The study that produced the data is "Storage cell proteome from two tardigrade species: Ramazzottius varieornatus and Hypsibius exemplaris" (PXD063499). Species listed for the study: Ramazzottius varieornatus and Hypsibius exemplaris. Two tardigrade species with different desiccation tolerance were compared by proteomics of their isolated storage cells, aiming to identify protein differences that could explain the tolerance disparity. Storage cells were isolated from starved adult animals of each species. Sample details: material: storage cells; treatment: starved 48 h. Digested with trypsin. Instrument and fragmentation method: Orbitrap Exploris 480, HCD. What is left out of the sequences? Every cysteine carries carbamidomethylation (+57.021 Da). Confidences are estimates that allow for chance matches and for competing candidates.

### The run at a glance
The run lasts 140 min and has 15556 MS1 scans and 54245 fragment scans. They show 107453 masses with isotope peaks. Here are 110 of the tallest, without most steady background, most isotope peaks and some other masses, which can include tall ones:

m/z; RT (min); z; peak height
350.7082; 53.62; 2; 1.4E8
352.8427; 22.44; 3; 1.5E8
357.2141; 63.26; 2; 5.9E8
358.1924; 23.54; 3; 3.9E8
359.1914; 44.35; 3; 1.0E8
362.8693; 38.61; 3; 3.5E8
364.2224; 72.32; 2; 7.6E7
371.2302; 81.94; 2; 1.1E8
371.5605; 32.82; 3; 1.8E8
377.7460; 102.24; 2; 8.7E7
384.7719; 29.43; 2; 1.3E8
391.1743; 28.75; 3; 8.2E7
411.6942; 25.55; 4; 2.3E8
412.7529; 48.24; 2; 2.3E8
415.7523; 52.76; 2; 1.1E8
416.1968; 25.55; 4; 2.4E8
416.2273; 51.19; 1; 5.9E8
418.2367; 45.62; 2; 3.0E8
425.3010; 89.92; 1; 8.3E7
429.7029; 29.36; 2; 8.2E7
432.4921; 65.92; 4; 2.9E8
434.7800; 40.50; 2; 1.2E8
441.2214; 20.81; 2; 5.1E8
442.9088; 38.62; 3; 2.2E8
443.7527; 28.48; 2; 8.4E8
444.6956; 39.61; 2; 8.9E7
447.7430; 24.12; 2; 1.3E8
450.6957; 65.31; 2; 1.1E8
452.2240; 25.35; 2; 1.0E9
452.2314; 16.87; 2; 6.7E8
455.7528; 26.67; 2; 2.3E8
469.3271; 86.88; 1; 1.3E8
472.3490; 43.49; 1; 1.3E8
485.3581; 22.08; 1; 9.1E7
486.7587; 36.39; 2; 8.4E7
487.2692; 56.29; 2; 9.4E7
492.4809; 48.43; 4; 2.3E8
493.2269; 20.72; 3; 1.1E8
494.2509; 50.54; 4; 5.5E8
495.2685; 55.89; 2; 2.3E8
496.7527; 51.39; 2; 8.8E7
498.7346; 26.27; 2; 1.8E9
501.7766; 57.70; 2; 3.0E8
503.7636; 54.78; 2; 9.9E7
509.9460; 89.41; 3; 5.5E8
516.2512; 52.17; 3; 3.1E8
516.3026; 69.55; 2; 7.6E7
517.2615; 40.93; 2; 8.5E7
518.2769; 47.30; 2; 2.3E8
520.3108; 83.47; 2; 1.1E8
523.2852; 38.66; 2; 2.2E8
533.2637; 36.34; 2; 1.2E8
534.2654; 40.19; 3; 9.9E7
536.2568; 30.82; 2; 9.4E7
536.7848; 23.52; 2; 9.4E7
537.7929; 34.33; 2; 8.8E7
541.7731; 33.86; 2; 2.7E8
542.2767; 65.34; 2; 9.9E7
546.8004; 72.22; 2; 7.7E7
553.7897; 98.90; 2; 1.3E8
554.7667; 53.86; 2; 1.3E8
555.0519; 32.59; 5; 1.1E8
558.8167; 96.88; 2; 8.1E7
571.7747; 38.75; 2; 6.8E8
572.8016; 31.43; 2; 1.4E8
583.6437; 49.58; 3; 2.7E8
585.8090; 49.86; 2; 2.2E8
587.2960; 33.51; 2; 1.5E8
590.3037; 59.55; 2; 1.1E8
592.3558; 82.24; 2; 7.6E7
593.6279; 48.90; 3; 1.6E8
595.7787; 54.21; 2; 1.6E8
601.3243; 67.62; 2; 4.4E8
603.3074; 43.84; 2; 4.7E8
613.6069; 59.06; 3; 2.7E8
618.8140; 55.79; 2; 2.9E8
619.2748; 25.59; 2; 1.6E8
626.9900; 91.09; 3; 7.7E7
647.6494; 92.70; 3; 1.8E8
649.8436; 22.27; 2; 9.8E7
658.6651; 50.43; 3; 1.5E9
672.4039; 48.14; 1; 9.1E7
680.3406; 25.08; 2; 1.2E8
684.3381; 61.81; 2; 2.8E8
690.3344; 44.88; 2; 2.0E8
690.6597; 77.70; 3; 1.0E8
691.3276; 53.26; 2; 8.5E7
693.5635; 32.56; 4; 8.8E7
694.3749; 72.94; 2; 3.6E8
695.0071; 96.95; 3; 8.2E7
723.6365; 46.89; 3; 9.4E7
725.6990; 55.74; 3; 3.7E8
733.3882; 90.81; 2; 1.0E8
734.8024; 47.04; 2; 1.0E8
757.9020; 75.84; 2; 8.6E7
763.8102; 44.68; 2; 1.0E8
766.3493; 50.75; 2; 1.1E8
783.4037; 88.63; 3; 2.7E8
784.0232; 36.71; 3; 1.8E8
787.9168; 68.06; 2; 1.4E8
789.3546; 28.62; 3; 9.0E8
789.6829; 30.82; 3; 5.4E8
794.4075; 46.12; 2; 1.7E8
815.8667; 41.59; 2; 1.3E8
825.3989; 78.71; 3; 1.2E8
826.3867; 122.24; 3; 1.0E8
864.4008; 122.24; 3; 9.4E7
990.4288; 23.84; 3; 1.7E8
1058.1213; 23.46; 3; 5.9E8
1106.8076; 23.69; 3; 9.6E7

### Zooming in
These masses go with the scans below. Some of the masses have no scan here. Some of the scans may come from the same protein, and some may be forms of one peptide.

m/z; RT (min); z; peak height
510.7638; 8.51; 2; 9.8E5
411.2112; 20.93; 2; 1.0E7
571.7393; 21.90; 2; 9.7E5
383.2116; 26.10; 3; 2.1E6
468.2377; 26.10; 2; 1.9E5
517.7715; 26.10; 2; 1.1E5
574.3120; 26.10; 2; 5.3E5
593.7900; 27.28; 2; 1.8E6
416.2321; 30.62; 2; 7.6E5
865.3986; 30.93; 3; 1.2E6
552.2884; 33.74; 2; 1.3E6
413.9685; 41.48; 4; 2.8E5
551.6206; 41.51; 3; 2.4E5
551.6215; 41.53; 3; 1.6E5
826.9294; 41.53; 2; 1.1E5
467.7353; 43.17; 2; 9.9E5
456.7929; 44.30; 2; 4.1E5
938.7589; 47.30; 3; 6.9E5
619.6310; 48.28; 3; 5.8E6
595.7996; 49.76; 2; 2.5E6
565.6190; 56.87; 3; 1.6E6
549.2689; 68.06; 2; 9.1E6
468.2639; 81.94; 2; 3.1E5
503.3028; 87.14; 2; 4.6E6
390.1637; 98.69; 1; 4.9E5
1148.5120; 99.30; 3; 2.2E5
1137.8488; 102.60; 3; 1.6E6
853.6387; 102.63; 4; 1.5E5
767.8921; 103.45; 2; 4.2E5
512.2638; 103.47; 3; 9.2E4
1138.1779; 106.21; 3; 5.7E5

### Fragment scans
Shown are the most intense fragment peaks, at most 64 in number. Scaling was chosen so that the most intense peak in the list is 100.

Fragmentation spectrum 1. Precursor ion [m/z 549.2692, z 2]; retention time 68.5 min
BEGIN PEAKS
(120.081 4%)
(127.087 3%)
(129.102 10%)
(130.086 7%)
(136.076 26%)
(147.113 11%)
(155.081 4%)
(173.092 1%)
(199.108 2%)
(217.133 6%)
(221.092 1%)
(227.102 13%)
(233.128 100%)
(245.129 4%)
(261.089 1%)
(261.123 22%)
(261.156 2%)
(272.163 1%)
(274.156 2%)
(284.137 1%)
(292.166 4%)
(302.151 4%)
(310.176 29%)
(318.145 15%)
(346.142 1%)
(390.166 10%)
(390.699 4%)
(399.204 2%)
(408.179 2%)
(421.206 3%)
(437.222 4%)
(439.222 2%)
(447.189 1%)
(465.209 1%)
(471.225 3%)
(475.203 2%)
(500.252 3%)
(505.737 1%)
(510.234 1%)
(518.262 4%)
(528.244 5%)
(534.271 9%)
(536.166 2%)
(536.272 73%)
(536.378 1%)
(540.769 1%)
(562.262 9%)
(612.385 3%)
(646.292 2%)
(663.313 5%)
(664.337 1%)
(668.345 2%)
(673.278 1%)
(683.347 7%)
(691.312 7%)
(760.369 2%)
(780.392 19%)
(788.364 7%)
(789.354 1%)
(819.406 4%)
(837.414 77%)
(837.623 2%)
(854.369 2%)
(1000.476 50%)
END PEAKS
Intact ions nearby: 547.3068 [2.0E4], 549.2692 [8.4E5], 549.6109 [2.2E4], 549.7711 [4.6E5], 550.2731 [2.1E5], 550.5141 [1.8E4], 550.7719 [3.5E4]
Proposed peptide: PYGPFPEYK
How sure: confident
Fragment matches: 120.081 = F immonium, 127.087 = internal GP-CO, 129.102 = y1-H2O, 130.086 = y1-NH3, 136.076 = Y immonium, 147.113 = y1, 155.081 = internal GP, 199.108 = internal PE-CO, 217.133 = internal PF-CO, 221.092 = internal YG, 227.102 = internal PE, 233.128 = a2, 245.129 = internal PF, 261.123 = b2, 292.166 = y2-H2O, 302.151 = internal GPF, 310.176 = y2, 318.145 = b3, 390.166 = internal PEY, 390.699 = y6++, 399.204 = internal GPFP, 421.206 = y3-H2O, 439.222 = y3, 471.225 = internal PFPE, 518.262 = y4-H2O, 534.271 = a5, 536.272 = y4, 562.262 = b5, 760.369 = a7, 780.392 = y6, 788.364 = b7, 819.406 = y7-H2O, 837.414 = y7, 1000.476 = y8

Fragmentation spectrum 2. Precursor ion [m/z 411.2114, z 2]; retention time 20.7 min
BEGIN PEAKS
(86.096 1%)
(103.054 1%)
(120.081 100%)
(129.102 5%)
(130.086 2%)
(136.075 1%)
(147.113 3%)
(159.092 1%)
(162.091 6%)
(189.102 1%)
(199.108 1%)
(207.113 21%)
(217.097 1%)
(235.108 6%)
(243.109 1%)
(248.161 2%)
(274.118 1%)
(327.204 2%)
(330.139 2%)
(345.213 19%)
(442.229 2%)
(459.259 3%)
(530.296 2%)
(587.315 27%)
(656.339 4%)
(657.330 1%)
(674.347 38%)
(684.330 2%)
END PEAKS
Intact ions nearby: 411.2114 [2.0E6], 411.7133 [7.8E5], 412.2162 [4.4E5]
Proposed peptide: FSGANPTK
How sure: confident
Fragment matches: 120.081 = F immonium, 129.102 = y1-H2O, 130.086 = y1-NH3, 147.113 = y1, 199.108 = internal PT, 207.113 = a2, 217.097 = b2-H2O, 235.108 = b2, 243.109 = internal GAN, 248.161 = y2, 274.118 = b3-H2O, 327.204 = y3-H2O, 330.139 = internal SGAN, 345.213 = y3, 442.229 = y4-NH3, 459.259 = y4, 530.296 = y5, 587.315 = y6, 656.339 = y7-H2O, 674.347 = y7

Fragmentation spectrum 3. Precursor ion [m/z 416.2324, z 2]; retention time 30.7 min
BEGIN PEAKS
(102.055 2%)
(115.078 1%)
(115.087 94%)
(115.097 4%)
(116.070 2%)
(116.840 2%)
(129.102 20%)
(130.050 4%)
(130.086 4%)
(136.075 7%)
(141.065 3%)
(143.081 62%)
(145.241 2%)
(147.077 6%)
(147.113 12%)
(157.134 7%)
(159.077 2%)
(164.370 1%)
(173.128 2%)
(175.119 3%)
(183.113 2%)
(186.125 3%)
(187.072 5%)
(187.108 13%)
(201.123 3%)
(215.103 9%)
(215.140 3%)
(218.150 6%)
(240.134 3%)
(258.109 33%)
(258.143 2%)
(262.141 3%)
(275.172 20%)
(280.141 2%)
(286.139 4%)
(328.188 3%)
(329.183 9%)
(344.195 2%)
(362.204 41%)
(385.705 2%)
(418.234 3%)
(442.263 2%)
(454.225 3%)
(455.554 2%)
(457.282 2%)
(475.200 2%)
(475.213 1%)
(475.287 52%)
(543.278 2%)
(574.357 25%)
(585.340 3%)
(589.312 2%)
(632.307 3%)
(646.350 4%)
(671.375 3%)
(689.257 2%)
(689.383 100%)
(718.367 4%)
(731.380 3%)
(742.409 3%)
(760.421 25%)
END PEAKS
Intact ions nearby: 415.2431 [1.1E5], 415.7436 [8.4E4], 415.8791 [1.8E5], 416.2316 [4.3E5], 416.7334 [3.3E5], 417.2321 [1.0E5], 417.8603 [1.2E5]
Proposed peptide: AADVLSGAK
How sure: confident
Fragment matches: 115.087 = a2, 129.102 = y1-H2O, 130.086 = y1-NH3, 143.081 = b2, 147.113 = y1, 159.077 = internal AD-CO, 187.072 = internal AD, 187.108 = internal DV-CO, 201.123 = y2-NH3, 215.103 = internal DV, 218.150 = y2, 258.109 = b3, 258.143 = y3-NH3, 275.172 = y3, 286.139 = internal ADV, 328.188 = internal DVL, 329.183 = internal LSGA, 344.195 = y4-H2O, 362.204 = y4, 457.282 = y5-H2O, 475.287 = y5, 574.357 = y6, 671.375 = y7-H2O, 689.383 = y7, 742.409 = y8-H2O, 760.421 = y8

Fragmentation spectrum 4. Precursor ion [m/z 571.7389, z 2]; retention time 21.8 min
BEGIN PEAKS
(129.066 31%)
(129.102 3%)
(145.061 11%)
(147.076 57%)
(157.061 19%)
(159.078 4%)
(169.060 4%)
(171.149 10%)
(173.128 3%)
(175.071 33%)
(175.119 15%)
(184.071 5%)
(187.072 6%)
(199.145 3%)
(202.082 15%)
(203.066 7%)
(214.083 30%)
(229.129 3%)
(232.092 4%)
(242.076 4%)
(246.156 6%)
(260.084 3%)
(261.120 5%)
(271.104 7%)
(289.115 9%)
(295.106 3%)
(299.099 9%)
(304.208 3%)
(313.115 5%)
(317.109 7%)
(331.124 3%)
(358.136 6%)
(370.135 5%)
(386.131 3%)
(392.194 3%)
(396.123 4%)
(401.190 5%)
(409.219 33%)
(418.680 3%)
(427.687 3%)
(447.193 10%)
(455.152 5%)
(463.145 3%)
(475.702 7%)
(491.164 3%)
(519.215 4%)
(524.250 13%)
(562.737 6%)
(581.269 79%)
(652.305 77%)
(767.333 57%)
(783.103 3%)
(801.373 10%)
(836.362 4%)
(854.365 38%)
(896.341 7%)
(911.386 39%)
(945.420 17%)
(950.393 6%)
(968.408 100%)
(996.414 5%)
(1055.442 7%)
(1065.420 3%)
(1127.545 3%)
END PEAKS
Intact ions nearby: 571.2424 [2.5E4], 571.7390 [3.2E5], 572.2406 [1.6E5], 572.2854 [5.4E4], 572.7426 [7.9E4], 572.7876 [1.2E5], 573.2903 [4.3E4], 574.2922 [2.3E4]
Proposed peptide: SSGGSDAGDYAR
How sure: confident
Fragment matches: 129.066 = internal AG, 145.061 = internal SG, 147.076 = a2, 157.061 = b2-H2O, 159.078 = internal DA-CO, 175.071 = b2, 175.119 = y1, 184.071 = internal SGG-H2O, 187.072 = internal DA, 202.082 = internal SGG, 203.066 = internal SD, 214.083 = b3-H2O, 229.129 = y2-NH3, 232.092 = b3, 246.156 = y2, 261.120 = a4, 271.104 = b4-H2O, 289.115 = b4, 317.109 = internal GGSD, 331.124 = internal GSDA, 358.136 = b5-H2O, 392.194 = y3-NH3, 409.219 = y3, 418.680 = y8-H2O++, 427.687 = y8++, 447.193 = y9-H2O++, 475.702 = y10-H2O++, 519.215 = y11-H2O++, 524.250 = y4, 562.737 = prec-H2O++, 581.269 = y5, 652.305 = y6, 767.333 = y7, 836.362 = y8-H2O, 854.365 = y8, 911.386 = y9, 950.393 = y10-H2O, 968.408 = y10, 1055.442 = y11

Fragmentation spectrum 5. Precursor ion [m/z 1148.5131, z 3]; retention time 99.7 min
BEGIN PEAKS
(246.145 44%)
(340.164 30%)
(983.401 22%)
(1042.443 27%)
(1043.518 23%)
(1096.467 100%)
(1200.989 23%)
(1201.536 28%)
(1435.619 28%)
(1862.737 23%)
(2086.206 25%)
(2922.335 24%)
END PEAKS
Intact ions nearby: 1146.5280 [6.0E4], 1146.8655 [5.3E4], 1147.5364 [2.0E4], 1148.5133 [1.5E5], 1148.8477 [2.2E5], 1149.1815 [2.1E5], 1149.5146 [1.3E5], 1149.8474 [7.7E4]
Proposed peptide: TEPNW(+31.99)HGELPNQYTYGYGNFPNGQQSSVLGG
How sure: unlikely
Fragment matches: 246.145 = y3, 340.164 = internal PNQ, 983.401 = b8, 1043.518 = y11, 1096.467 = b9, 1200.989 = b20++, 1435.619 = b12

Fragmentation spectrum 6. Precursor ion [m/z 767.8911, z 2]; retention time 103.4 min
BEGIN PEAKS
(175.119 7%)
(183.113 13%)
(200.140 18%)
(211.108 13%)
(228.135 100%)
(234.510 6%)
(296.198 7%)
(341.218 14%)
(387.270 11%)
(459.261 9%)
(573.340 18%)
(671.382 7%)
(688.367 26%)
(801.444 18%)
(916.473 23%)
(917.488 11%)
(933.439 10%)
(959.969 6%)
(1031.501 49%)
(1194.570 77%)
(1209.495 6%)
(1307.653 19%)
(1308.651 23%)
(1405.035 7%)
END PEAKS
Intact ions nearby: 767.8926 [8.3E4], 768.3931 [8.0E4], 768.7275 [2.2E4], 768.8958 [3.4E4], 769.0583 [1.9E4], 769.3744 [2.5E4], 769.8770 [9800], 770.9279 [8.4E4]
Proposed peptide: LNIYDDIDADVLR
How sure: confident
Fragment matches: 175.119 = y1, 200.140 = a2, 211.108 = b2-NH3, 228.135 = b2, 341.218 = b3, 387.270 = y3, 573.340 = y5, 688.367 = y6, 801.444 = y7, 916.473 = y8, 1031.501 = y9, 1194.570 = y10, 1307.653 = y11, 1308.651 = y11 iso1

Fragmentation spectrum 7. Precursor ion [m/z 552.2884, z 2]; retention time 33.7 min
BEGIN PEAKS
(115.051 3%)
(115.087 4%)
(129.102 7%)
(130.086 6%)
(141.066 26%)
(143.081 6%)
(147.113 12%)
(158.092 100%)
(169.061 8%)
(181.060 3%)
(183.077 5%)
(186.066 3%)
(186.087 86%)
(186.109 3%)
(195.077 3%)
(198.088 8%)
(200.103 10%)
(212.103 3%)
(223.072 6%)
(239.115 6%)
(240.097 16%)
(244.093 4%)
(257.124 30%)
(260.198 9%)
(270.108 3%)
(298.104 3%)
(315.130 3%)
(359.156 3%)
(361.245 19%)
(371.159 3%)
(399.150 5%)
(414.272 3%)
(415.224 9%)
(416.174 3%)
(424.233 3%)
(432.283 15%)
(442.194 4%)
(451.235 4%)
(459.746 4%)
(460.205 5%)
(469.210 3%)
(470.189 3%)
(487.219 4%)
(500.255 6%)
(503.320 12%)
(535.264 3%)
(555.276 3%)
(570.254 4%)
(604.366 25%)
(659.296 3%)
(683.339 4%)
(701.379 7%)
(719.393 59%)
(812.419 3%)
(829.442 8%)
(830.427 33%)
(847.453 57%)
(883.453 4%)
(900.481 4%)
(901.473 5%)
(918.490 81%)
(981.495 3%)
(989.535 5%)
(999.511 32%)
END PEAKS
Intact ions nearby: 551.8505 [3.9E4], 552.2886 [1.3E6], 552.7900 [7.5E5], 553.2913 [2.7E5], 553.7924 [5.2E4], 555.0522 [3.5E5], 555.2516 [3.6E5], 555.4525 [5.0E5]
Proposed peptide: NAAQDTAATLK
How sure: confident
Fragment matches: 115.087 = internal AA-CO, 129.102 = y1-H2O, 130.086 = y1-NH3, 143.081 = internal AA, 147.113 = y1, 158.092 = a2, 169.061 = b2-NH3, 186.087 = b2, 200.103 = internal AQ, 239.115 = b3-H2O, 240.097 = b3-NH3, 244.093 = internal QD, 257.124 = b3, 260.198 = y2, 315.130 = internal AQD, 359.156 = internal DTAA, 361.245 = y3, 414.272 = y4-H2O, 415.224 = y8-H2O++, 424.233 = y8++, 432.283 = y4, 451.235 = y9-NH3++, 459.746 = y9++, 503.320 = y5, 604.366 = y6, 701.379 = y7-H2O, 719.393 = y7, 829.442 = y8-H2O, 830.427 = y8-NH3, 847.453 = y8, 900.481 = y9-H2O, 918.490 = y9, 989.535 = y10

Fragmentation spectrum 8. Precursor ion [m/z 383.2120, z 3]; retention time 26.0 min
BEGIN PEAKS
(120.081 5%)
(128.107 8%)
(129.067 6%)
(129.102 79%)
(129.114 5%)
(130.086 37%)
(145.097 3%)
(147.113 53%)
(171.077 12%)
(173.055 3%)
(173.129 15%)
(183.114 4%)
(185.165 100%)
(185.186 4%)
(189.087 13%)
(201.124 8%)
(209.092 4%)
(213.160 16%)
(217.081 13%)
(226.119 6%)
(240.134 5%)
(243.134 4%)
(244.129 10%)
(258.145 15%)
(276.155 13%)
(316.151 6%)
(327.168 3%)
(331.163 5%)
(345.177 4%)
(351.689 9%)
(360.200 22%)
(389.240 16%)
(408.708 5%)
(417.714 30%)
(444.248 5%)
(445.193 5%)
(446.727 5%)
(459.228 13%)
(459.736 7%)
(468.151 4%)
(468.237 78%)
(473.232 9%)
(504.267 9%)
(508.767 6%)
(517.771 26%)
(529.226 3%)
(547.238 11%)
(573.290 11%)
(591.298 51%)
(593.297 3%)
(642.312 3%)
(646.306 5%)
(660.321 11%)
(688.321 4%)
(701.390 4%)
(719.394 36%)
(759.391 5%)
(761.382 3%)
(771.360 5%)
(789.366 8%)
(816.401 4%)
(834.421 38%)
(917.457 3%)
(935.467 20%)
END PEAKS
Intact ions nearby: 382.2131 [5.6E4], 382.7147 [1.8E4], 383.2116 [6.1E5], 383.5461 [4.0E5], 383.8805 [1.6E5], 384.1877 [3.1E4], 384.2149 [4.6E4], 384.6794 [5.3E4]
Proposed peptide: IVTDKSDLEK
How sure: confident
Fragment matches: 129.102 = y1-H2O, 130.086 = y1-NH3, 147.113 = y1, 173.129 = internal VT-CO, 183.114 = internal VT-H2O, 185.165 = a2, 189.087 = internal TD-CO, 201.124 = internal VT, 213.160 = b2, 217.081 = internal TD, 243.134 = internal LE, 244.129 = internal DK, 258.145 = y2-H2O, 276.155 = y2, 316.151 = internal VTD, 327.168 = internal TDK-H2O, 331.163 = internal DKS, 345.177 = internal TDK, 351.689 = y6-NH3++, 360.200 = y6++, 389.240 = y3, 408.708 = y7-H2O++, 417.714 = y7++, 444.248 = internal VTDK, 445.193 = internal SDLE, 459.228 = y8-H2O++, 468.237 = y8++, 504.267 = y4, 508.767 = y9-H2O++, 517.771 = y9++, 573.290 = y5-H2O, 591.298 = y5, 719.394 = y6, 759.391 = b7, 834.421 = y7, 917.457 = y8-H2O, 935.467 = y8

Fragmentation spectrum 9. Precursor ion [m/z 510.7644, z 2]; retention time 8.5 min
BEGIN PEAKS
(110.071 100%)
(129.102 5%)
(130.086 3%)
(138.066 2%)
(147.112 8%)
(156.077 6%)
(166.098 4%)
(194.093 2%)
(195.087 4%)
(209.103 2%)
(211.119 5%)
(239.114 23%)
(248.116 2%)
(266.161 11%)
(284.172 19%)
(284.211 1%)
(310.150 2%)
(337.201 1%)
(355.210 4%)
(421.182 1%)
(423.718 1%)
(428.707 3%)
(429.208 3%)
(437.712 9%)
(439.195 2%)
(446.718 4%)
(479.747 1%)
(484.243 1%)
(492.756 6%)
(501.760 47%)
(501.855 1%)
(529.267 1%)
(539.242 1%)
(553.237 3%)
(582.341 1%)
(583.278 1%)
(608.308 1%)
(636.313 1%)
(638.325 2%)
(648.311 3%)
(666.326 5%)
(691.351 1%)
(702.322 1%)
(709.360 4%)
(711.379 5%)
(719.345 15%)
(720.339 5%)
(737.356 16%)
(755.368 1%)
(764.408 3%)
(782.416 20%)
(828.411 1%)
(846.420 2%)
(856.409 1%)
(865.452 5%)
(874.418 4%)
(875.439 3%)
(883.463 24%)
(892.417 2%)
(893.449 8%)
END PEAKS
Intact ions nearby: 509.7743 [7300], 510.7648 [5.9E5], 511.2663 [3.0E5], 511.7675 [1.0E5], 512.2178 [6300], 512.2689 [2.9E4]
Proposed peptide: HTAENLAHK
How sure: confident
Fragment matches: 110.071 = H immonium, 129.102 = y1-H2O, 130.086 = y1-NH3, 147.112 = y1, 209.103 = internal AH, 211.119 = a2, 239.114 = b2, 266.161 = y2-H2O, 284.172 = y2, 310.150 = b3, 337.201 = y3-H2O, 355.210 = y3, 421.182 = b4-H2O, 428.707 = b8-H2O++, 429.208 = b8-H2O++ iso1, 437.712 = b8++, 439.195 = b4, 501.760 = prec-H2O++, 553.237 = b5, 582.341 = y5, 638.325 = a6, 648.311 = b6-H2O, 666.326 = b6, 709.360 = a7, 711.379 = y6, 719.345 = b7-H2O, 720.339 = b7-NH3, 737.356 = b7, 764.408 = y7-H2O, 782.416 = y7, 846.420 = a8, 856.409 = b8-H2O, 865.452 = y8-H2O, 874.418 = b8, 883.463 = y8

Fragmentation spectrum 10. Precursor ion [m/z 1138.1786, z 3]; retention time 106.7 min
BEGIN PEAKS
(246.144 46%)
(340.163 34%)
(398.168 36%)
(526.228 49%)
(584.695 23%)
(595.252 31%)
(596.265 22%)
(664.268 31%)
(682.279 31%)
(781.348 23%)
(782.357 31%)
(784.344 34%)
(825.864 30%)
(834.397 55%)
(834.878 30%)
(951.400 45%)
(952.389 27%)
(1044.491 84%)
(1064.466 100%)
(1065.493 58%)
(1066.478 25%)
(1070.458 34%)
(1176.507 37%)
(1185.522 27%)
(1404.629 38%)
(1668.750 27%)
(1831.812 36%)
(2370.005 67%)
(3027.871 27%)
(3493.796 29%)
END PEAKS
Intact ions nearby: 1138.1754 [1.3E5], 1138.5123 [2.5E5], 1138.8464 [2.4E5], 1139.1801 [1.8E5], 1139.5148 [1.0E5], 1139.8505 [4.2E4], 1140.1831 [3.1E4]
Proposed peptide: TEPNWHGELPN(+0.98)QYTYGYGNFPNGQQSSVLGG
How sure: possible
Other possibilities: TEPN(+0.98)WHGELPNQYTYGYGNFPNGQQSSVLGG - unlikely; TEPNWHGELPNQ(+0.98)YTYGYGNFPNGQQSSVLGG - unlikely
Fragment matches for the leading candidate: 246.144 = y3, 784.344 = b13++, 825.864 = b14-H2O++, 834.878 = b14++, 951.400 = b8, 1064.466 = b9, 1176.507 = b20-H2O++, 1185.522 = b20++, 1404.629 = b12, 1668.750 = b14, 1831.812 = b15, 2370.005 = b20

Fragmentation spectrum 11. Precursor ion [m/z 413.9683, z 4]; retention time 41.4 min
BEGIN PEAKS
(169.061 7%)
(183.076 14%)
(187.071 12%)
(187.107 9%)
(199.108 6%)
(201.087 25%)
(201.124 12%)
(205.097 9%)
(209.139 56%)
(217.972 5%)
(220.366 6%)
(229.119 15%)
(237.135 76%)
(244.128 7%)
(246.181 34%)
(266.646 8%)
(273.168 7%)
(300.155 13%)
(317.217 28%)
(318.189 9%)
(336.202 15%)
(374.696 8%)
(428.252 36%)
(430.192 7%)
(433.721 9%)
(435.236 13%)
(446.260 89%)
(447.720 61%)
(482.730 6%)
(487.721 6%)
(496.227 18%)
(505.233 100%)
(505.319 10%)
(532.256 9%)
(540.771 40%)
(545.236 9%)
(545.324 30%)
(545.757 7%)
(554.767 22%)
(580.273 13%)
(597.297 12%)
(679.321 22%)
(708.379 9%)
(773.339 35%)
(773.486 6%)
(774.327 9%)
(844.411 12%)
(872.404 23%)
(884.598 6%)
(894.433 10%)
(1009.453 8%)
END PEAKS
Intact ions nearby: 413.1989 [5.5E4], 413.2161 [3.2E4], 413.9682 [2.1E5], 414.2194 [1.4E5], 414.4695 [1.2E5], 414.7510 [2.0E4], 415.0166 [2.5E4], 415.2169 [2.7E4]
Proposed peptide: HVVEDKGEDVVEAVK
How sure: confident
Fragment matches: 169.061 = internal GE-H2O, 183.076 = internal EA-H2O, 187.071 = internal GE, 201.087 = internal EA, 201.124 = internal VE-CO, 209.139 = a2, 229.119 = internal VE, 237.135 = b2, 244.128 = internal DK, 246.181 = y2, 273.168 = y5++, 300.155 = internal VEA, 317.217 = y3, 318.189 = b3-H2O, 336.202 = b3, 428.252 = y4-H2O, 430.192 = internal EDKG, 446.260 = y4, 447.720 = b8++, 496.227 = b9-H2O++, 505.233 = b9++, 545.324 = y5, 545.757 = b10-H2O++, 554.767 = b10++, 580.273 = b5, 894.433 = b8, 1009.453 = b9

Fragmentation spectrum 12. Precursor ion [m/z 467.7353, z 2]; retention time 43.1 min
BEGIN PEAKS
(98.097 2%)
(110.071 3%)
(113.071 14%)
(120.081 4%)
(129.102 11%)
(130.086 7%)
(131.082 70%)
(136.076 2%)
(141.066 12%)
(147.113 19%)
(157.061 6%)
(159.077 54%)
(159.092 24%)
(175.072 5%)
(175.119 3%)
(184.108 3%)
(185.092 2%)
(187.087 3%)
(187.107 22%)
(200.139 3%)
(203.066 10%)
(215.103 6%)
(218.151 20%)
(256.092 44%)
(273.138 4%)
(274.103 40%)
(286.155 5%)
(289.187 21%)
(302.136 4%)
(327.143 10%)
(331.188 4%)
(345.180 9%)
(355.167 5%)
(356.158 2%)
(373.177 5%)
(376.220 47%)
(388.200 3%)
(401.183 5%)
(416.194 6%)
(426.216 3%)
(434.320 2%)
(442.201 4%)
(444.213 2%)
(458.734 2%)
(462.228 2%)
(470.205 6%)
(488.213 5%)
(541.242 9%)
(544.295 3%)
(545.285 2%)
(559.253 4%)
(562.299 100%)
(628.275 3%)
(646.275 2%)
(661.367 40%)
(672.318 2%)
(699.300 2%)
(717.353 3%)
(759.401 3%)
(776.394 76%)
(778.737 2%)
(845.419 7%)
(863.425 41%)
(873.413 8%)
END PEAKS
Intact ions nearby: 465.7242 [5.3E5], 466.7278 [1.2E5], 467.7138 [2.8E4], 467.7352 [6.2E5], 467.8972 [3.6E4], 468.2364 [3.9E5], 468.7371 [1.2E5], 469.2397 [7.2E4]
Proposed peptide: ASDVWSAAK
How sure: confident
Fragment matches: 129.102 = y1-H2O, 130.086 = y1-NH3, 131.082 = a2, 141.066 = b2-H2O, 147.113 = y1, 159.077 = b2, 159.092 = W immonium, 175.072 = internal SD-CO, 187.107 = internal DV-CO, 200.139 = y2-H2O, 203.066 = internal SD, 215.103 = internal DV, 218.151 = y2, 256.092 = b3-H2O, 273.138 = y5-NH3++, 274.103 = b3, 286.155 = internal VW, 289.187 = y3, 302.136 = internal SDV, 331.188 = y6++, 376.220 = y4, 401.183 = internal DVW, 416.194 = internal WSAA, 458.734 = prec-H2O++, 488.213 = internal SDVW, 541.242 = b5-H2O, 559.253 = b5, 562.299 = y5, 628.275 = b6-H2O, 661.367 = y6, 776.394 = y7, 845.419 = y8-H2O, 863.425 = y8

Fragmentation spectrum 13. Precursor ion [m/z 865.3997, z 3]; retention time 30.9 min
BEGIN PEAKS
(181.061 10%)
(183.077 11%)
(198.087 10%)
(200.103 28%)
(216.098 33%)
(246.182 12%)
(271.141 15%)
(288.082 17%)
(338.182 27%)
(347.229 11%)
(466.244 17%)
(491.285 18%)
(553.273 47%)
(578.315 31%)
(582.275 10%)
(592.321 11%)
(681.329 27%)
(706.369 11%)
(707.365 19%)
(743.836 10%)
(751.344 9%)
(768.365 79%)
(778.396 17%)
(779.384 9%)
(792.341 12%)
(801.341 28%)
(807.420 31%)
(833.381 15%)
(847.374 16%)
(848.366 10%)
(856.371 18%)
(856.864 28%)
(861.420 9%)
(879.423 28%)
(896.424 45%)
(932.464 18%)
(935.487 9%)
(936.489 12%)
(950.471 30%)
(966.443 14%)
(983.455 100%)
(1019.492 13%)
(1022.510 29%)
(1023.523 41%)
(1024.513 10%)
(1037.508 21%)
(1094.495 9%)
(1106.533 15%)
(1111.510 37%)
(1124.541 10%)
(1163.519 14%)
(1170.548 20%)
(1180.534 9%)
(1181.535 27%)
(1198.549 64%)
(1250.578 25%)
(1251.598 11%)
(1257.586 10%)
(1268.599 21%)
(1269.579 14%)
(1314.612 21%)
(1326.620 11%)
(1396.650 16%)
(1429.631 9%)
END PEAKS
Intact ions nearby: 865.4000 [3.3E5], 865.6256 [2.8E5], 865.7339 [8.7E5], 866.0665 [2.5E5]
Proposed peptide: AQAAIHDATASSGSQSQSQSQSQYR
How sure: confident
Fragment matches: 183.077 = b2-NH3, 198.087 = internal SQ-H2O, 200.103 = b2, 216.098 = internal SQ, 271.141 = b3, 338.182 = y2, 466.244 = y3, 553.273 = y4, 582.275 = b13-H2O++, 592.321 = b6, 681.329 = y5, 751.344 = y6-NH3, 768.365 = y6, 778.396 = b8, 861.420 = b9-H2O, 879.423 = b9, 896.424 = y7, 932.464 = b10-H2O, 950.471 = b10, 966.443 = y8-NH3, 983.455 = y8, 1019.492 = b11-H2O, 1037.508 = b11, 1094.495 = y9-NH3, 1106.533 = b12-H2O, 1111.510 = y9, 1124.541 = b12, 1180.534 = y10-H2O, 1198.549 = y10, 1250.578 = b14-H2O, 1268.599 = b14, 1326.620 = y11, 1396.650 = b15

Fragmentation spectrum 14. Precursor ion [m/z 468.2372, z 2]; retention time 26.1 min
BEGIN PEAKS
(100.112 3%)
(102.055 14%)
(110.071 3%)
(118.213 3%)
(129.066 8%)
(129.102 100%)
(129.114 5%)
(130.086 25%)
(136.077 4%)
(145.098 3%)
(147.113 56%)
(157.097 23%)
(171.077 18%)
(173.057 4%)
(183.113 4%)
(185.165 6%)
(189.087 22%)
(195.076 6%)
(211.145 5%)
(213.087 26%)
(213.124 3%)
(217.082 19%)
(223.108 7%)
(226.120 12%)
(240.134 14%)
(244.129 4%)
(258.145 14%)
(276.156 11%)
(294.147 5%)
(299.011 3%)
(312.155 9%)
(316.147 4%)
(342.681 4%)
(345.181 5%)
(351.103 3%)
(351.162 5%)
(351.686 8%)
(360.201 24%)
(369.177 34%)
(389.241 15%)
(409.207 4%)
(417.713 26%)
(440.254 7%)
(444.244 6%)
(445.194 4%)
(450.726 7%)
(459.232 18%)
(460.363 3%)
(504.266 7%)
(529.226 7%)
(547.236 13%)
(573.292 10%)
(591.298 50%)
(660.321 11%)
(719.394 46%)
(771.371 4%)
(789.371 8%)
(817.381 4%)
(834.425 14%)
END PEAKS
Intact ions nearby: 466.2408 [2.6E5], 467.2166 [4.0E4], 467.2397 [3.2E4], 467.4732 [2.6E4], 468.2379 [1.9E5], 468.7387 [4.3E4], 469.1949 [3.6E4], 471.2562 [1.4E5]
Relative to scan 8, this peptide measures about 212.15 Da lighter. The two peak together, so the shorter may have broken off the longer in the ion source. Recurring here: that scan's y2, y3, y4, y5, y6, y6++, y7 and y7++. Shifted by that mass: that scan's b7 to 547.236 (b5 here).
Proposed peptide: TDKSDLEK
How sure: confident
Fragment matches: 102.055 = E immonium, 129.102 = y1-H2O, 130.086 = y1-NH3, 147.113 = y1, 189.087 = a2, 217.082 = b2, 244.129 = internal DK, 258.145 = y2-H2O, 276.156 = y2, 345.181 = b3, 351.686 = y6-NH3++, 360.201 = y6++, 389.241 = y3, 409.207 = y7-NH3++, 417.713 = y7++, 444.244 = internal KSDL, 445.194 = internal SDLE, 459.232 = prec-H2O++, 504.266 = y4, 529.226 = b5-H2O, 547.236 = b5, 573.292 = y5-H2O, 591.298 = y5, 660.321 = b6, 719.394 = y6, 789.371 = b7, 834.425 = y7

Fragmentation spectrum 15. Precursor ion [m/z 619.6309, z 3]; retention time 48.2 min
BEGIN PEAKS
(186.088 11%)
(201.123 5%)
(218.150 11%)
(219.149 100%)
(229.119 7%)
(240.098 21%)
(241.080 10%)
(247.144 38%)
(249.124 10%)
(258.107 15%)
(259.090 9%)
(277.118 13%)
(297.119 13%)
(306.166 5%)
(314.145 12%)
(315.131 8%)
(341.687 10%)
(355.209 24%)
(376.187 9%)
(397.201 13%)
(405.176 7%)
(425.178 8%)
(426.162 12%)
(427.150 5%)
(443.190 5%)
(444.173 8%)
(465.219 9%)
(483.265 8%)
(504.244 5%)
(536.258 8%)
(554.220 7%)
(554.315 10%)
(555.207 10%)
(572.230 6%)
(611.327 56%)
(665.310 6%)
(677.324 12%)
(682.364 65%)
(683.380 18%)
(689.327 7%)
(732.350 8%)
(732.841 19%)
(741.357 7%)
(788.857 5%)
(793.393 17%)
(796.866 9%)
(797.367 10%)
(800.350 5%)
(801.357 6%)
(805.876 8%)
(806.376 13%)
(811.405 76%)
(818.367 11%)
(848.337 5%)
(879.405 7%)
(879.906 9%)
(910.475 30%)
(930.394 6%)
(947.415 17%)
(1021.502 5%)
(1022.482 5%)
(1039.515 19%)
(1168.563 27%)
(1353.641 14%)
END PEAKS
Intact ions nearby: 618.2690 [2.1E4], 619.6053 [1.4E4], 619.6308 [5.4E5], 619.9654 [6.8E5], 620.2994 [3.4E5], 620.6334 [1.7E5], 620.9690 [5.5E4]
Proposed peptide: VFEQGQEEVEAGAQHAK
How sure: confident
Fragment matches: 186.088 = internal QG, 201.123 = y2-NH3, 218.150 = y2, 219.149 = a2, 229.119 = internal EV, 240.098 = internal EQ-H2O, 247.144 = b2, 249.124 = internal FE-CO, 258.107 = internal EQ, 277.118 = internal FE, 297.119 = internal EQG-H2O, 306.166 = y6++, 314.145 = internal QGQ, 315.131 = internal EQG, 341.687 = y7++, 355.209 = y3, 376.187 = b3, 397.201 = y8-H2O++, 405.176 = internal FEQ, 443.190 = internal EQGQ, 444.173 = internal GQEE, 483.265 = y4, 504.244 = b4, 611.327 = y6, 677.324 = y13++, 682.364 = y7, 689.327 = b6, 732.350 = y14-H2O++, 732.841 = y14-NH3++, 741.357 = y14++, 793.393 = y8-H2O, 796.866 = y15-H2O++, 797.367 = y15-NH3++, 800.350 = b7-H2O, 805.876 = y15++, 806.376 = y15++ iso1, 811.405 = y8, 818.367 = b7, 879.405 = y16++, 879.906 = y16++ iso1, 910.475 = y9, 930.394 = b8-NH3, 947.415 = b8, 1021.502 = y10-H2O, 1022.482 = y10-NH3, 1039.515 = y10, 1168.563 = y11, 1353.641 = y13

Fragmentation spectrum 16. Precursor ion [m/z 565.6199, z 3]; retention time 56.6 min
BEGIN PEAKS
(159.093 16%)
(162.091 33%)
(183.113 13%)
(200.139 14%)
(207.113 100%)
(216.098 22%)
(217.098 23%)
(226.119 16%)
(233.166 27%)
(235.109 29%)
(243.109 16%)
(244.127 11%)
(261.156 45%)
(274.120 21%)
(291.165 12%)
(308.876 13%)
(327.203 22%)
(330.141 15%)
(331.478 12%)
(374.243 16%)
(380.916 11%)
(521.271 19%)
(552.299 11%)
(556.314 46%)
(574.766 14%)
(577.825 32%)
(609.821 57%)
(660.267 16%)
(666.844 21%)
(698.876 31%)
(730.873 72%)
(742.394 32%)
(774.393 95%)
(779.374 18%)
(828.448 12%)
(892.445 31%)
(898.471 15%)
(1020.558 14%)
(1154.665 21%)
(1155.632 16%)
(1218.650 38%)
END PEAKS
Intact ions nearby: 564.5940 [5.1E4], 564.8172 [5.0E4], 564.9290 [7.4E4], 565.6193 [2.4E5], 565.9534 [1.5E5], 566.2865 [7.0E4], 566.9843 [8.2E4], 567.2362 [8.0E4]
Relative to scan 2, the neutral mass is about 873.43 Da heavier. Shared peaks include that scan's b2. Shifted by that mass: scan 2's y1 to 1020.558 (y8 here), y3 to 1218.650 (y10 here).
Proposed peptide: FSGANPTKLEEM(+15.99)INK
How sure: confident
Fragment matches: 207.113 = a2, 216.098 = internal SGA, 217.098 = b2-H2O, 235.109 = b2, 243.109 = internal GAN, 244.127 = y2-NH3, 261.156 = y2, 274.120 = b3-H2O, 327.203 = internal PTK, 330.141 = internal SGAN, 374.243 = y3, 521.271 = y4, 552.299 = y9-H2O++, 577.825 = y10-CH4SO++, 609.821 = y10++, 666.844 = y11++, 698.876 = y13-CH4SO++, 730.873 = y13++, 742.394 = y14-CH4SO++, 774.393 = y14++, 779.374 = y6, 828.448 = y7-CH4SO, 892.445 = y7, 898.471 = b9-H2O, 1020.558 = y8, 1218.650 = y10

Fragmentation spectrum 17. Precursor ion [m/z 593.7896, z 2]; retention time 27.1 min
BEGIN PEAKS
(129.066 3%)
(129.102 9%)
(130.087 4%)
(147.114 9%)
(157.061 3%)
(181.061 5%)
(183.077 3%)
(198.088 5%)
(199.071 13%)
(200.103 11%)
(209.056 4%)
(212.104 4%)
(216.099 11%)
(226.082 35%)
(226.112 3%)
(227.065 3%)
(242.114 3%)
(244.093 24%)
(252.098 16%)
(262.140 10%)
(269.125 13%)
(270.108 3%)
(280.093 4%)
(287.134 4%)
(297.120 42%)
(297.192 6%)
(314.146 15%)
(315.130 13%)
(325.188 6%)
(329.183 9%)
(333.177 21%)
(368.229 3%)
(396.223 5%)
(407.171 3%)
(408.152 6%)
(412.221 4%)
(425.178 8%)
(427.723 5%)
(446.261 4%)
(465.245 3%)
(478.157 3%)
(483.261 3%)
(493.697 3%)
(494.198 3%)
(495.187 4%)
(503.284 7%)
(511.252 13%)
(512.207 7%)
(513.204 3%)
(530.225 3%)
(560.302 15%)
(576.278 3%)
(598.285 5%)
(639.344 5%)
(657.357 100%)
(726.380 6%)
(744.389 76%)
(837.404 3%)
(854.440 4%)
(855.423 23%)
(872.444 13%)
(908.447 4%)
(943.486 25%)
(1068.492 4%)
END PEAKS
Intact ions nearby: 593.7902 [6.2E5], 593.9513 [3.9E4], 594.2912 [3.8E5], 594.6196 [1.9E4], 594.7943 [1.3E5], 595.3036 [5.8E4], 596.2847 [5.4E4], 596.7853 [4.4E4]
Proposed peptide: ENAQSPGGIADK
How sure: confident
Fragment matches: 129.102 = y1-H2O, 130.087 = y1-NH3, 147.114 = y1, 200.103 = internal AQ, 212.104 = internal PGG, 216.099 = a2, 226.082 = b2-H2O, 227.065 = b2-NH3, 242.114 = internal SPG, 244.093 = b2, 262.140 = y2, 287.134 = a3, 297.120 = b3-H2O, 314.146 = internal NAQ, 315.130 = b3, 325.188 = internal PGGI, 329.183 = y7++, 333.177 = y3, 396.223 = internal PGGIA, 425.178 = b4-H2O, 427.723 = y9-H2O++, 446.261 = y4, 503.284 = y5, 511.252 = internal PGGIAD, 512.207 = b5-H2O, 530.225 = b5, 560.302 = y6, 639.344 = y7-H2O, 657.357 = y7, 726.380 = y8-H2O, 744.389 = y8, 854.440 = y9-H2O, 855.423 = y9-NH3, 872.444 = y9, 943.486 = y10

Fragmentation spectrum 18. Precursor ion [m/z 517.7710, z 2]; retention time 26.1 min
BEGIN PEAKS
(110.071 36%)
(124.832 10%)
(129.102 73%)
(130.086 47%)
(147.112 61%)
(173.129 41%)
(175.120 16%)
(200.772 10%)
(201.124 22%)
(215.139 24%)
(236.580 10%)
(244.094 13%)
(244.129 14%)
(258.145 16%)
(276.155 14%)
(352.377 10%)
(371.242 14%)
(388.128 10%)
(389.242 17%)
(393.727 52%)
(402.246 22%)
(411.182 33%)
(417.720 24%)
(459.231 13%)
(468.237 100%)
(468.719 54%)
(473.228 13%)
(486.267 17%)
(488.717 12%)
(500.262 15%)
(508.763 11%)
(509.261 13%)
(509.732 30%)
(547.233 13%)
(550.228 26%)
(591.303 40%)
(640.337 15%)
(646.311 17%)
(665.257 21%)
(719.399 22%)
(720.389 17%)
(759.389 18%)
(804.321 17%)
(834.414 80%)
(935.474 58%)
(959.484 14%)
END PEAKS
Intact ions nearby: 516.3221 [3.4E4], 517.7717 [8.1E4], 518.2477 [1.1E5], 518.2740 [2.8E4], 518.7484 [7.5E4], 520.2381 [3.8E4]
Against scan 14, the neutral mass is about 99.07 Da heavier. The two peak together, so the shorter may have broken off the longer in the ion source. Recurring here: scan 14's y1, y2, y3, y5, y6, y7 and y7++. Moved by the same mass: that scan's b5 to 646.311 (b6 here), b6 to 759.389 (b7 here).
Proposed peptide: VTDKSDLEK
How sure: confident
Fragment matches: 129.102 = y1-H2O, 130.086 = y1-NH3, 147.112 = y1, 173.129 = a2, 201.124 = b2, 244.129 = internal DK, 258.145 = y2-H2O, 276.155 = y2, 389.242 = y3, 417.720 = y7++, 459.231 = y8-H2O++, 468.237 = y8++, 508.763 = prec-H2O++, 509.261 = prec-NH3++, 591.303 = y5, 646.311 = b6, 719.399 = y6, 759.389 = b7, 834.414 = y7, 935.474 = y8

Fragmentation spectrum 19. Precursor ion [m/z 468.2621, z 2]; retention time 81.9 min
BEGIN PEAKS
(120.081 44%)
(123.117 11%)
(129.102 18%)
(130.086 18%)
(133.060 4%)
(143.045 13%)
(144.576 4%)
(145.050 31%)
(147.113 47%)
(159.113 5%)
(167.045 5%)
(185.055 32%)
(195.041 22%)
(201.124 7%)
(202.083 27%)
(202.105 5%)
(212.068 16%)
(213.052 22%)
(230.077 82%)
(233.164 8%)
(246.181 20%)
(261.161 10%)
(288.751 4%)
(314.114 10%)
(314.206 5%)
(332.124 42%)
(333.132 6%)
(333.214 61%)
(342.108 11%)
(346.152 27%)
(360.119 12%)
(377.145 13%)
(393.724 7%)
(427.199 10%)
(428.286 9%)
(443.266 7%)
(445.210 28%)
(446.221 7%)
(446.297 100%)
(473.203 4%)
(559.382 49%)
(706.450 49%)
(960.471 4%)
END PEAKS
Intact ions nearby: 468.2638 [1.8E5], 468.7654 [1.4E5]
Proposed peptide: DNFLLSVK
How sure: confident
Fragment matches: 120.081 = F immonium, 129.102 = y1-H2O, 130.086 = y1-NH3, 147.113 = y1, 201.124 = internal LS, 202.083 = a2, 212.068 = b2-H2O, 213.052 = b2-NH3, 230.077 = b2, 233.164 = internal FL-CO, 246.181 = y2, 261.161 = internal FL, 314.206 = internal LLS, 333.214 = y3, 360.119 = b3-NH3, 377.145 = b3, 428.286 = y4-H2O, 446.297 = y4, 473.203 = b4-NH3, 559.382 = y5, 706.450 = y6

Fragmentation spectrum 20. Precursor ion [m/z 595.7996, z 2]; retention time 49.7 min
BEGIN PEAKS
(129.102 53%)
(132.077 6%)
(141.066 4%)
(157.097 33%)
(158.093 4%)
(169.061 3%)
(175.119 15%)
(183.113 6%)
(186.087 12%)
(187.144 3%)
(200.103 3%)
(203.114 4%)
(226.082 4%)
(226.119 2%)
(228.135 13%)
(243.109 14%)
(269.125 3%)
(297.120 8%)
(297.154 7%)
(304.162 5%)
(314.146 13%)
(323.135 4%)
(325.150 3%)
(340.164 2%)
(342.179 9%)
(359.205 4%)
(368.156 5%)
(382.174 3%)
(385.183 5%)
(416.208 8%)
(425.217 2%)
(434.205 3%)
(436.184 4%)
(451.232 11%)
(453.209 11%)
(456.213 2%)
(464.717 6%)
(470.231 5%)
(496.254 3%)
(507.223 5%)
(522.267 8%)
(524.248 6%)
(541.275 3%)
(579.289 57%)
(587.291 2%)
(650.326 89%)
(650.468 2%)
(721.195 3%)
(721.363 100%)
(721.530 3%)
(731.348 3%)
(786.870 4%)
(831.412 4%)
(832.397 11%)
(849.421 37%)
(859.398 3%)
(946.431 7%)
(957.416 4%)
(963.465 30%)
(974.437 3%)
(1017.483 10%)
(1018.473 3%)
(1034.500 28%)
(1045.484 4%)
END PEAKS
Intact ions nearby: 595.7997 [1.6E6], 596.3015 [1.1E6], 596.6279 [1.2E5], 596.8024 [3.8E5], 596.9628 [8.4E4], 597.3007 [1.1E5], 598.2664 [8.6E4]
Proposed peptide: GVANQAAGAFER
How sure: confident
Fragment matches: 129.102 = a2, 157.097 = b2, 158.093 = y1-NH3, 175.119 = y1, 186.087 = internal AN, 200.103 = internal QA, 228.135 = b3, 243.109 = internal NQ, 304.162 = y2, 314.146 = internal ANQ, 325.150 = b4-NH3, 342.179 = b4, 385.183 = internal ANQA, 416.208 = y8-H2O++, 425.217 = y8++, 434.205 = y3-NH3, 451.232 = y3, 453.209 = b5-NH3, 470.231 = b5, 522.267 = y4, 524.248 = b6-NH3, 541.275 = b6, 579.289 = y5, 587.291 = prec-NH3++, 650.326 = y6, 721.363 = y7, 831.412 = y8-H2O, 832.397 = y8-NH3, 849.421 = y8, 946.431 = y9-NH3, 963.465 = y9, 1017.483 = y10-NH3, 1034.500 = y10

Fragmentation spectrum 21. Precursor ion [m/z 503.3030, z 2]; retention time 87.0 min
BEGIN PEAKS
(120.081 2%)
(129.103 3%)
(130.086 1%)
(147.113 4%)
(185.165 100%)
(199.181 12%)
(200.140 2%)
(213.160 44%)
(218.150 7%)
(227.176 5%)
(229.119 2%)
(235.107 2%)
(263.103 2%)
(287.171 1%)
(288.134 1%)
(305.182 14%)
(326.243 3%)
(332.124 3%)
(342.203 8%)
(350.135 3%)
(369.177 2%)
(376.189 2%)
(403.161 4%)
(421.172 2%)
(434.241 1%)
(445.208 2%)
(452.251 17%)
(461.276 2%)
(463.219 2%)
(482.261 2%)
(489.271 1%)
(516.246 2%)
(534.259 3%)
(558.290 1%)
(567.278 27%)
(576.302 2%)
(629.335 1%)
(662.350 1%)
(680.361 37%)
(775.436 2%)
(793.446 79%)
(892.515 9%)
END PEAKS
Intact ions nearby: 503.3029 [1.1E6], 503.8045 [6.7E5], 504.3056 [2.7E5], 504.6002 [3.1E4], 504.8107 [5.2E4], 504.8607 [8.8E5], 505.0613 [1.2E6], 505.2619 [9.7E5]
Proposed peptide: LVIIDFSAK
How sure: confident
Fragment matches: 120.081 = F immonium, 129.103 = y1-H2O, 130.086 = y1-NH3, 147.113 = y1, 185.165 = a2, 199.181 = internal II-CO, 200.140 = y2-H2O, 213.160 = b2, 218.150 = y2, 227.176 = internal II, 229.119 = internal ID, 235.107 = internal FS, 263.103 = internal DF, 287.171 = y3-H2O, 305.182 = y3, 326.243 = b3, 332.124 = internal DFS-H2O, 342.203 = internal IID, 350.135 = internal DFS, 376.189 = internal IDF, 421.172 = internal DFSA, 434.241 = y4-H2O, 452.251 = y4, 463.219 = internal IDFS, 489.271 = internal IIDF, 567.278 = y5, 662.350 = y6-H2O, 680.361 = y6, 775.436 = y7-H2O, 793.446 = y7, 892.515 = y8

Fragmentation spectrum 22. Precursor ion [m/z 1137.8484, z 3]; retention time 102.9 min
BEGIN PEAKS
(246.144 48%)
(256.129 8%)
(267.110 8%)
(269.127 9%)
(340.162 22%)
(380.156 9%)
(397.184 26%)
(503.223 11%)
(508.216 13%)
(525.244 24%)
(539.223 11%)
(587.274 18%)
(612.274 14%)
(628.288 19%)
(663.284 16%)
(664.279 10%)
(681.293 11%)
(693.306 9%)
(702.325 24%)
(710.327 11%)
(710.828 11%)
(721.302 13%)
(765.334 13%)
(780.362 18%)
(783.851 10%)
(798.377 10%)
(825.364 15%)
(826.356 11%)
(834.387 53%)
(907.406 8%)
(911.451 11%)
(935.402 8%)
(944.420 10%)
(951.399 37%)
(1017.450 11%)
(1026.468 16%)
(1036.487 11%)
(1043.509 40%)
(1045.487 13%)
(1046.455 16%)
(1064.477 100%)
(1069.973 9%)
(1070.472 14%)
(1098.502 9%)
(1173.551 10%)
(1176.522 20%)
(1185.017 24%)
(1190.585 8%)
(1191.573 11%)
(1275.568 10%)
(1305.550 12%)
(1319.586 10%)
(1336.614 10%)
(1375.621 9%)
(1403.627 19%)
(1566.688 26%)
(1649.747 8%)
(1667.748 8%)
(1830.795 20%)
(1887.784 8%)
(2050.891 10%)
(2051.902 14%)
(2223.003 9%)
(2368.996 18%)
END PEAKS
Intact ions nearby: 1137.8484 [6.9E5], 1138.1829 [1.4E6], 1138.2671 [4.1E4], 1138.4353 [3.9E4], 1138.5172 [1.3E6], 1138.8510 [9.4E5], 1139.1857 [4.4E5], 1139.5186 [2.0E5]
Proposed peptide: TEPNWHGELPNQYTYGYGNFPNGQQSSVLGG
How sure: probable
Fragment matches: 246.144 = y3, 269.127 = internal PNG, 340.162 = internal PNQ, 397.184 = internal PNGQ, 503.223 = internal PNQY, 525.244 = internal PNGQQ, 612.274 = internal PNGQQS, 693.306 = b12-H2O++, 702.325 = b12++, 721.302 = internal PNWHGE, 765.334 = b6, 783.851 = b13++, 825.364 = b14-H2O++, 834.387 = b14++, 907.406 = b15-NH3++, 935.402 = b16-H2O++, 944.420 = b16++, 951.399 = b8, 1017.450 = b17-NH3++, 1026.468 = y11-NH3, 1036.487 = a9, 1043.509 = y11, 1046.455 = b9-H2O, 1064.477 = b9, 1173.551 = y12-NH3, 1176.522 = b20-NH3++, 1185.017 = b20++, 1190.585 = y12, 1275.568 = b11, 1403.627 = b12, 1566.688 = b13, 1649.747 = b14-H2O, 1667.748 = b14, 1830.795 = b15, 2050.891 = b17, 2051.902 = b17 iso1, 2368.996 = b20

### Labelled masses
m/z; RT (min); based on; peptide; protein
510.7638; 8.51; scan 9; HTAENLAHK; RvLEAM
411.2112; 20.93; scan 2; FSGANPTK; Thioredoxin (A0A1D1VDX6)
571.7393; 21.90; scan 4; SSGGSDAGDYAR; RvLEAM
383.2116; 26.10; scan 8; IVTDKSDLEK; Thioredoxin (A0A1D1VDX6)
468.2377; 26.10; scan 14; TDKSDLEK; Thioredoxin (A0A1D1VDX6)
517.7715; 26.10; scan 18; VTDKSDLEK; Thioredoxin (A0A1D1VDX6)
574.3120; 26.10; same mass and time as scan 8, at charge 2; IVTDKSDLEK; Thioredoxin (A0A1D1VDX6)
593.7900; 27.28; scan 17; ENAQSPGGIADK; RvLEAM
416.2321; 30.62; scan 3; AADVLSGAK; RvLEAM
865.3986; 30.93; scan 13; AQAAIHDATASSGSQSQSQSQSQYR; RvLEAM
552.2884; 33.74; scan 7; NAAQDTAATLK; RvLEAM
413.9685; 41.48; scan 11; HVVEDKGEDVVEAVK; RvLEAM
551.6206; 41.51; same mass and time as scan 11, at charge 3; HVVEDKGEDVVEAVK; RvLEAM
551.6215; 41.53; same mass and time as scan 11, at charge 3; HVVEDKGEDVVEAVK; RvLEAM
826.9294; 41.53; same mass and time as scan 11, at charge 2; HVVEDKGEDVVEAVK; RvLEAM
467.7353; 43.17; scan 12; ASDVWSAAK; RvLEAM
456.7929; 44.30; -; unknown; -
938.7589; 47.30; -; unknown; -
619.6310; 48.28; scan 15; VFEQGQEEVEAGAQHAK; RvLEAM
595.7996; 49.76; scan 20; GVANQAAGAFER; RvLEAM
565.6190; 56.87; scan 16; FSGANPTKLEEM(+15.99)INK; Thioredoxin (A0A1D1VDX6)
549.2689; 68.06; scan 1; PYGPFPEYK; Uncharacterized protein (A0A1D1VWA5)
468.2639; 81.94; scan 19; DNFLLSVK; ATP synthase F(1) complex subunit gamma, mitochondrial (A0A1D1UVH4)
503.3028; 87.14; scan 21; LVIIDFSAK; Thioredoxin (A0A1D1VDX6)
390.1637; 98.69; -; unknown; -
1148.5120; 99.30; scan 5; TEPNW(+31.99)HGELPNQYTYGYGNFPNGQQSSVLGG (only a guess); Uncharacterized protein (A0A1D1VWA5), if the peptide is right
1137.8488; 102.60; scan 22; TEPNWHGELPNQYTYGYGNFPNGQQSSVLGG; Uncharacterized protein (A0A1D1VWA5)
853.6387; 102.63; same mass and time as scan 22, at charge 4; TEPNWHGELPNQYTYGYGNFPNGQQSSVLGG; Uncharacterized protein (A0A1D1VWA5)
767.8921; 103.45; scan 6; LNIYDDIDADVLR; ATP synthase F(1) complex subunit gamma, mitochondrial (A0A1D1UVH4)
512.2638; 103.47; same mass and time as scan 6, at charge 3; LNIYDDIDADVLR; ATP synthase F(1) complex subunit gamma, mitochondrial (A0A1D1UVH4)
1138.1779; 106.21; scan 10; TEPNWHGELPN(+0.98)QYTYGYGNFPNGQQSSVLGG (site uncertain); Uncharacterized protein (A0A1D1VWA5)

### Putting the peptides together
- Scans 1, 10 and 22: 2 peptides of Uncharacterized protein (RvY_14811-1, A0A1D1VWA5). These scans cover residues 312-351 of its 351 residues. Scan 5 may belong here too.
- Scans 2, 8, 14, 16, 18 and 21: 6 peptides of Thioredoxin (RvY_10794-1, A0A1D1VDX6). These scans cover residues 9-18, 27-35 and 94-108 of its 110 residues.
- Scans 3, 4, 7, 9, 11, 12, 13, 15, 17 and 20: 10 peptides of Group 3 late-embryogenesis abundant protein, mitochondrial (RvLEAM, A0A0E4AVP3). These scans cover residues 36-47, 70-81, 100-116, 124-134, 146-160, 179-199 and 202-244 of its 293 residues.
- Scans 6 and 19: 2 peptides of ATP synthase F(1) complex subunit gamma, mitochondrial (RvY_05584-1, A0A1D1UVH4). These scans cover residues 147-154 and 215-227 of its 297 residues.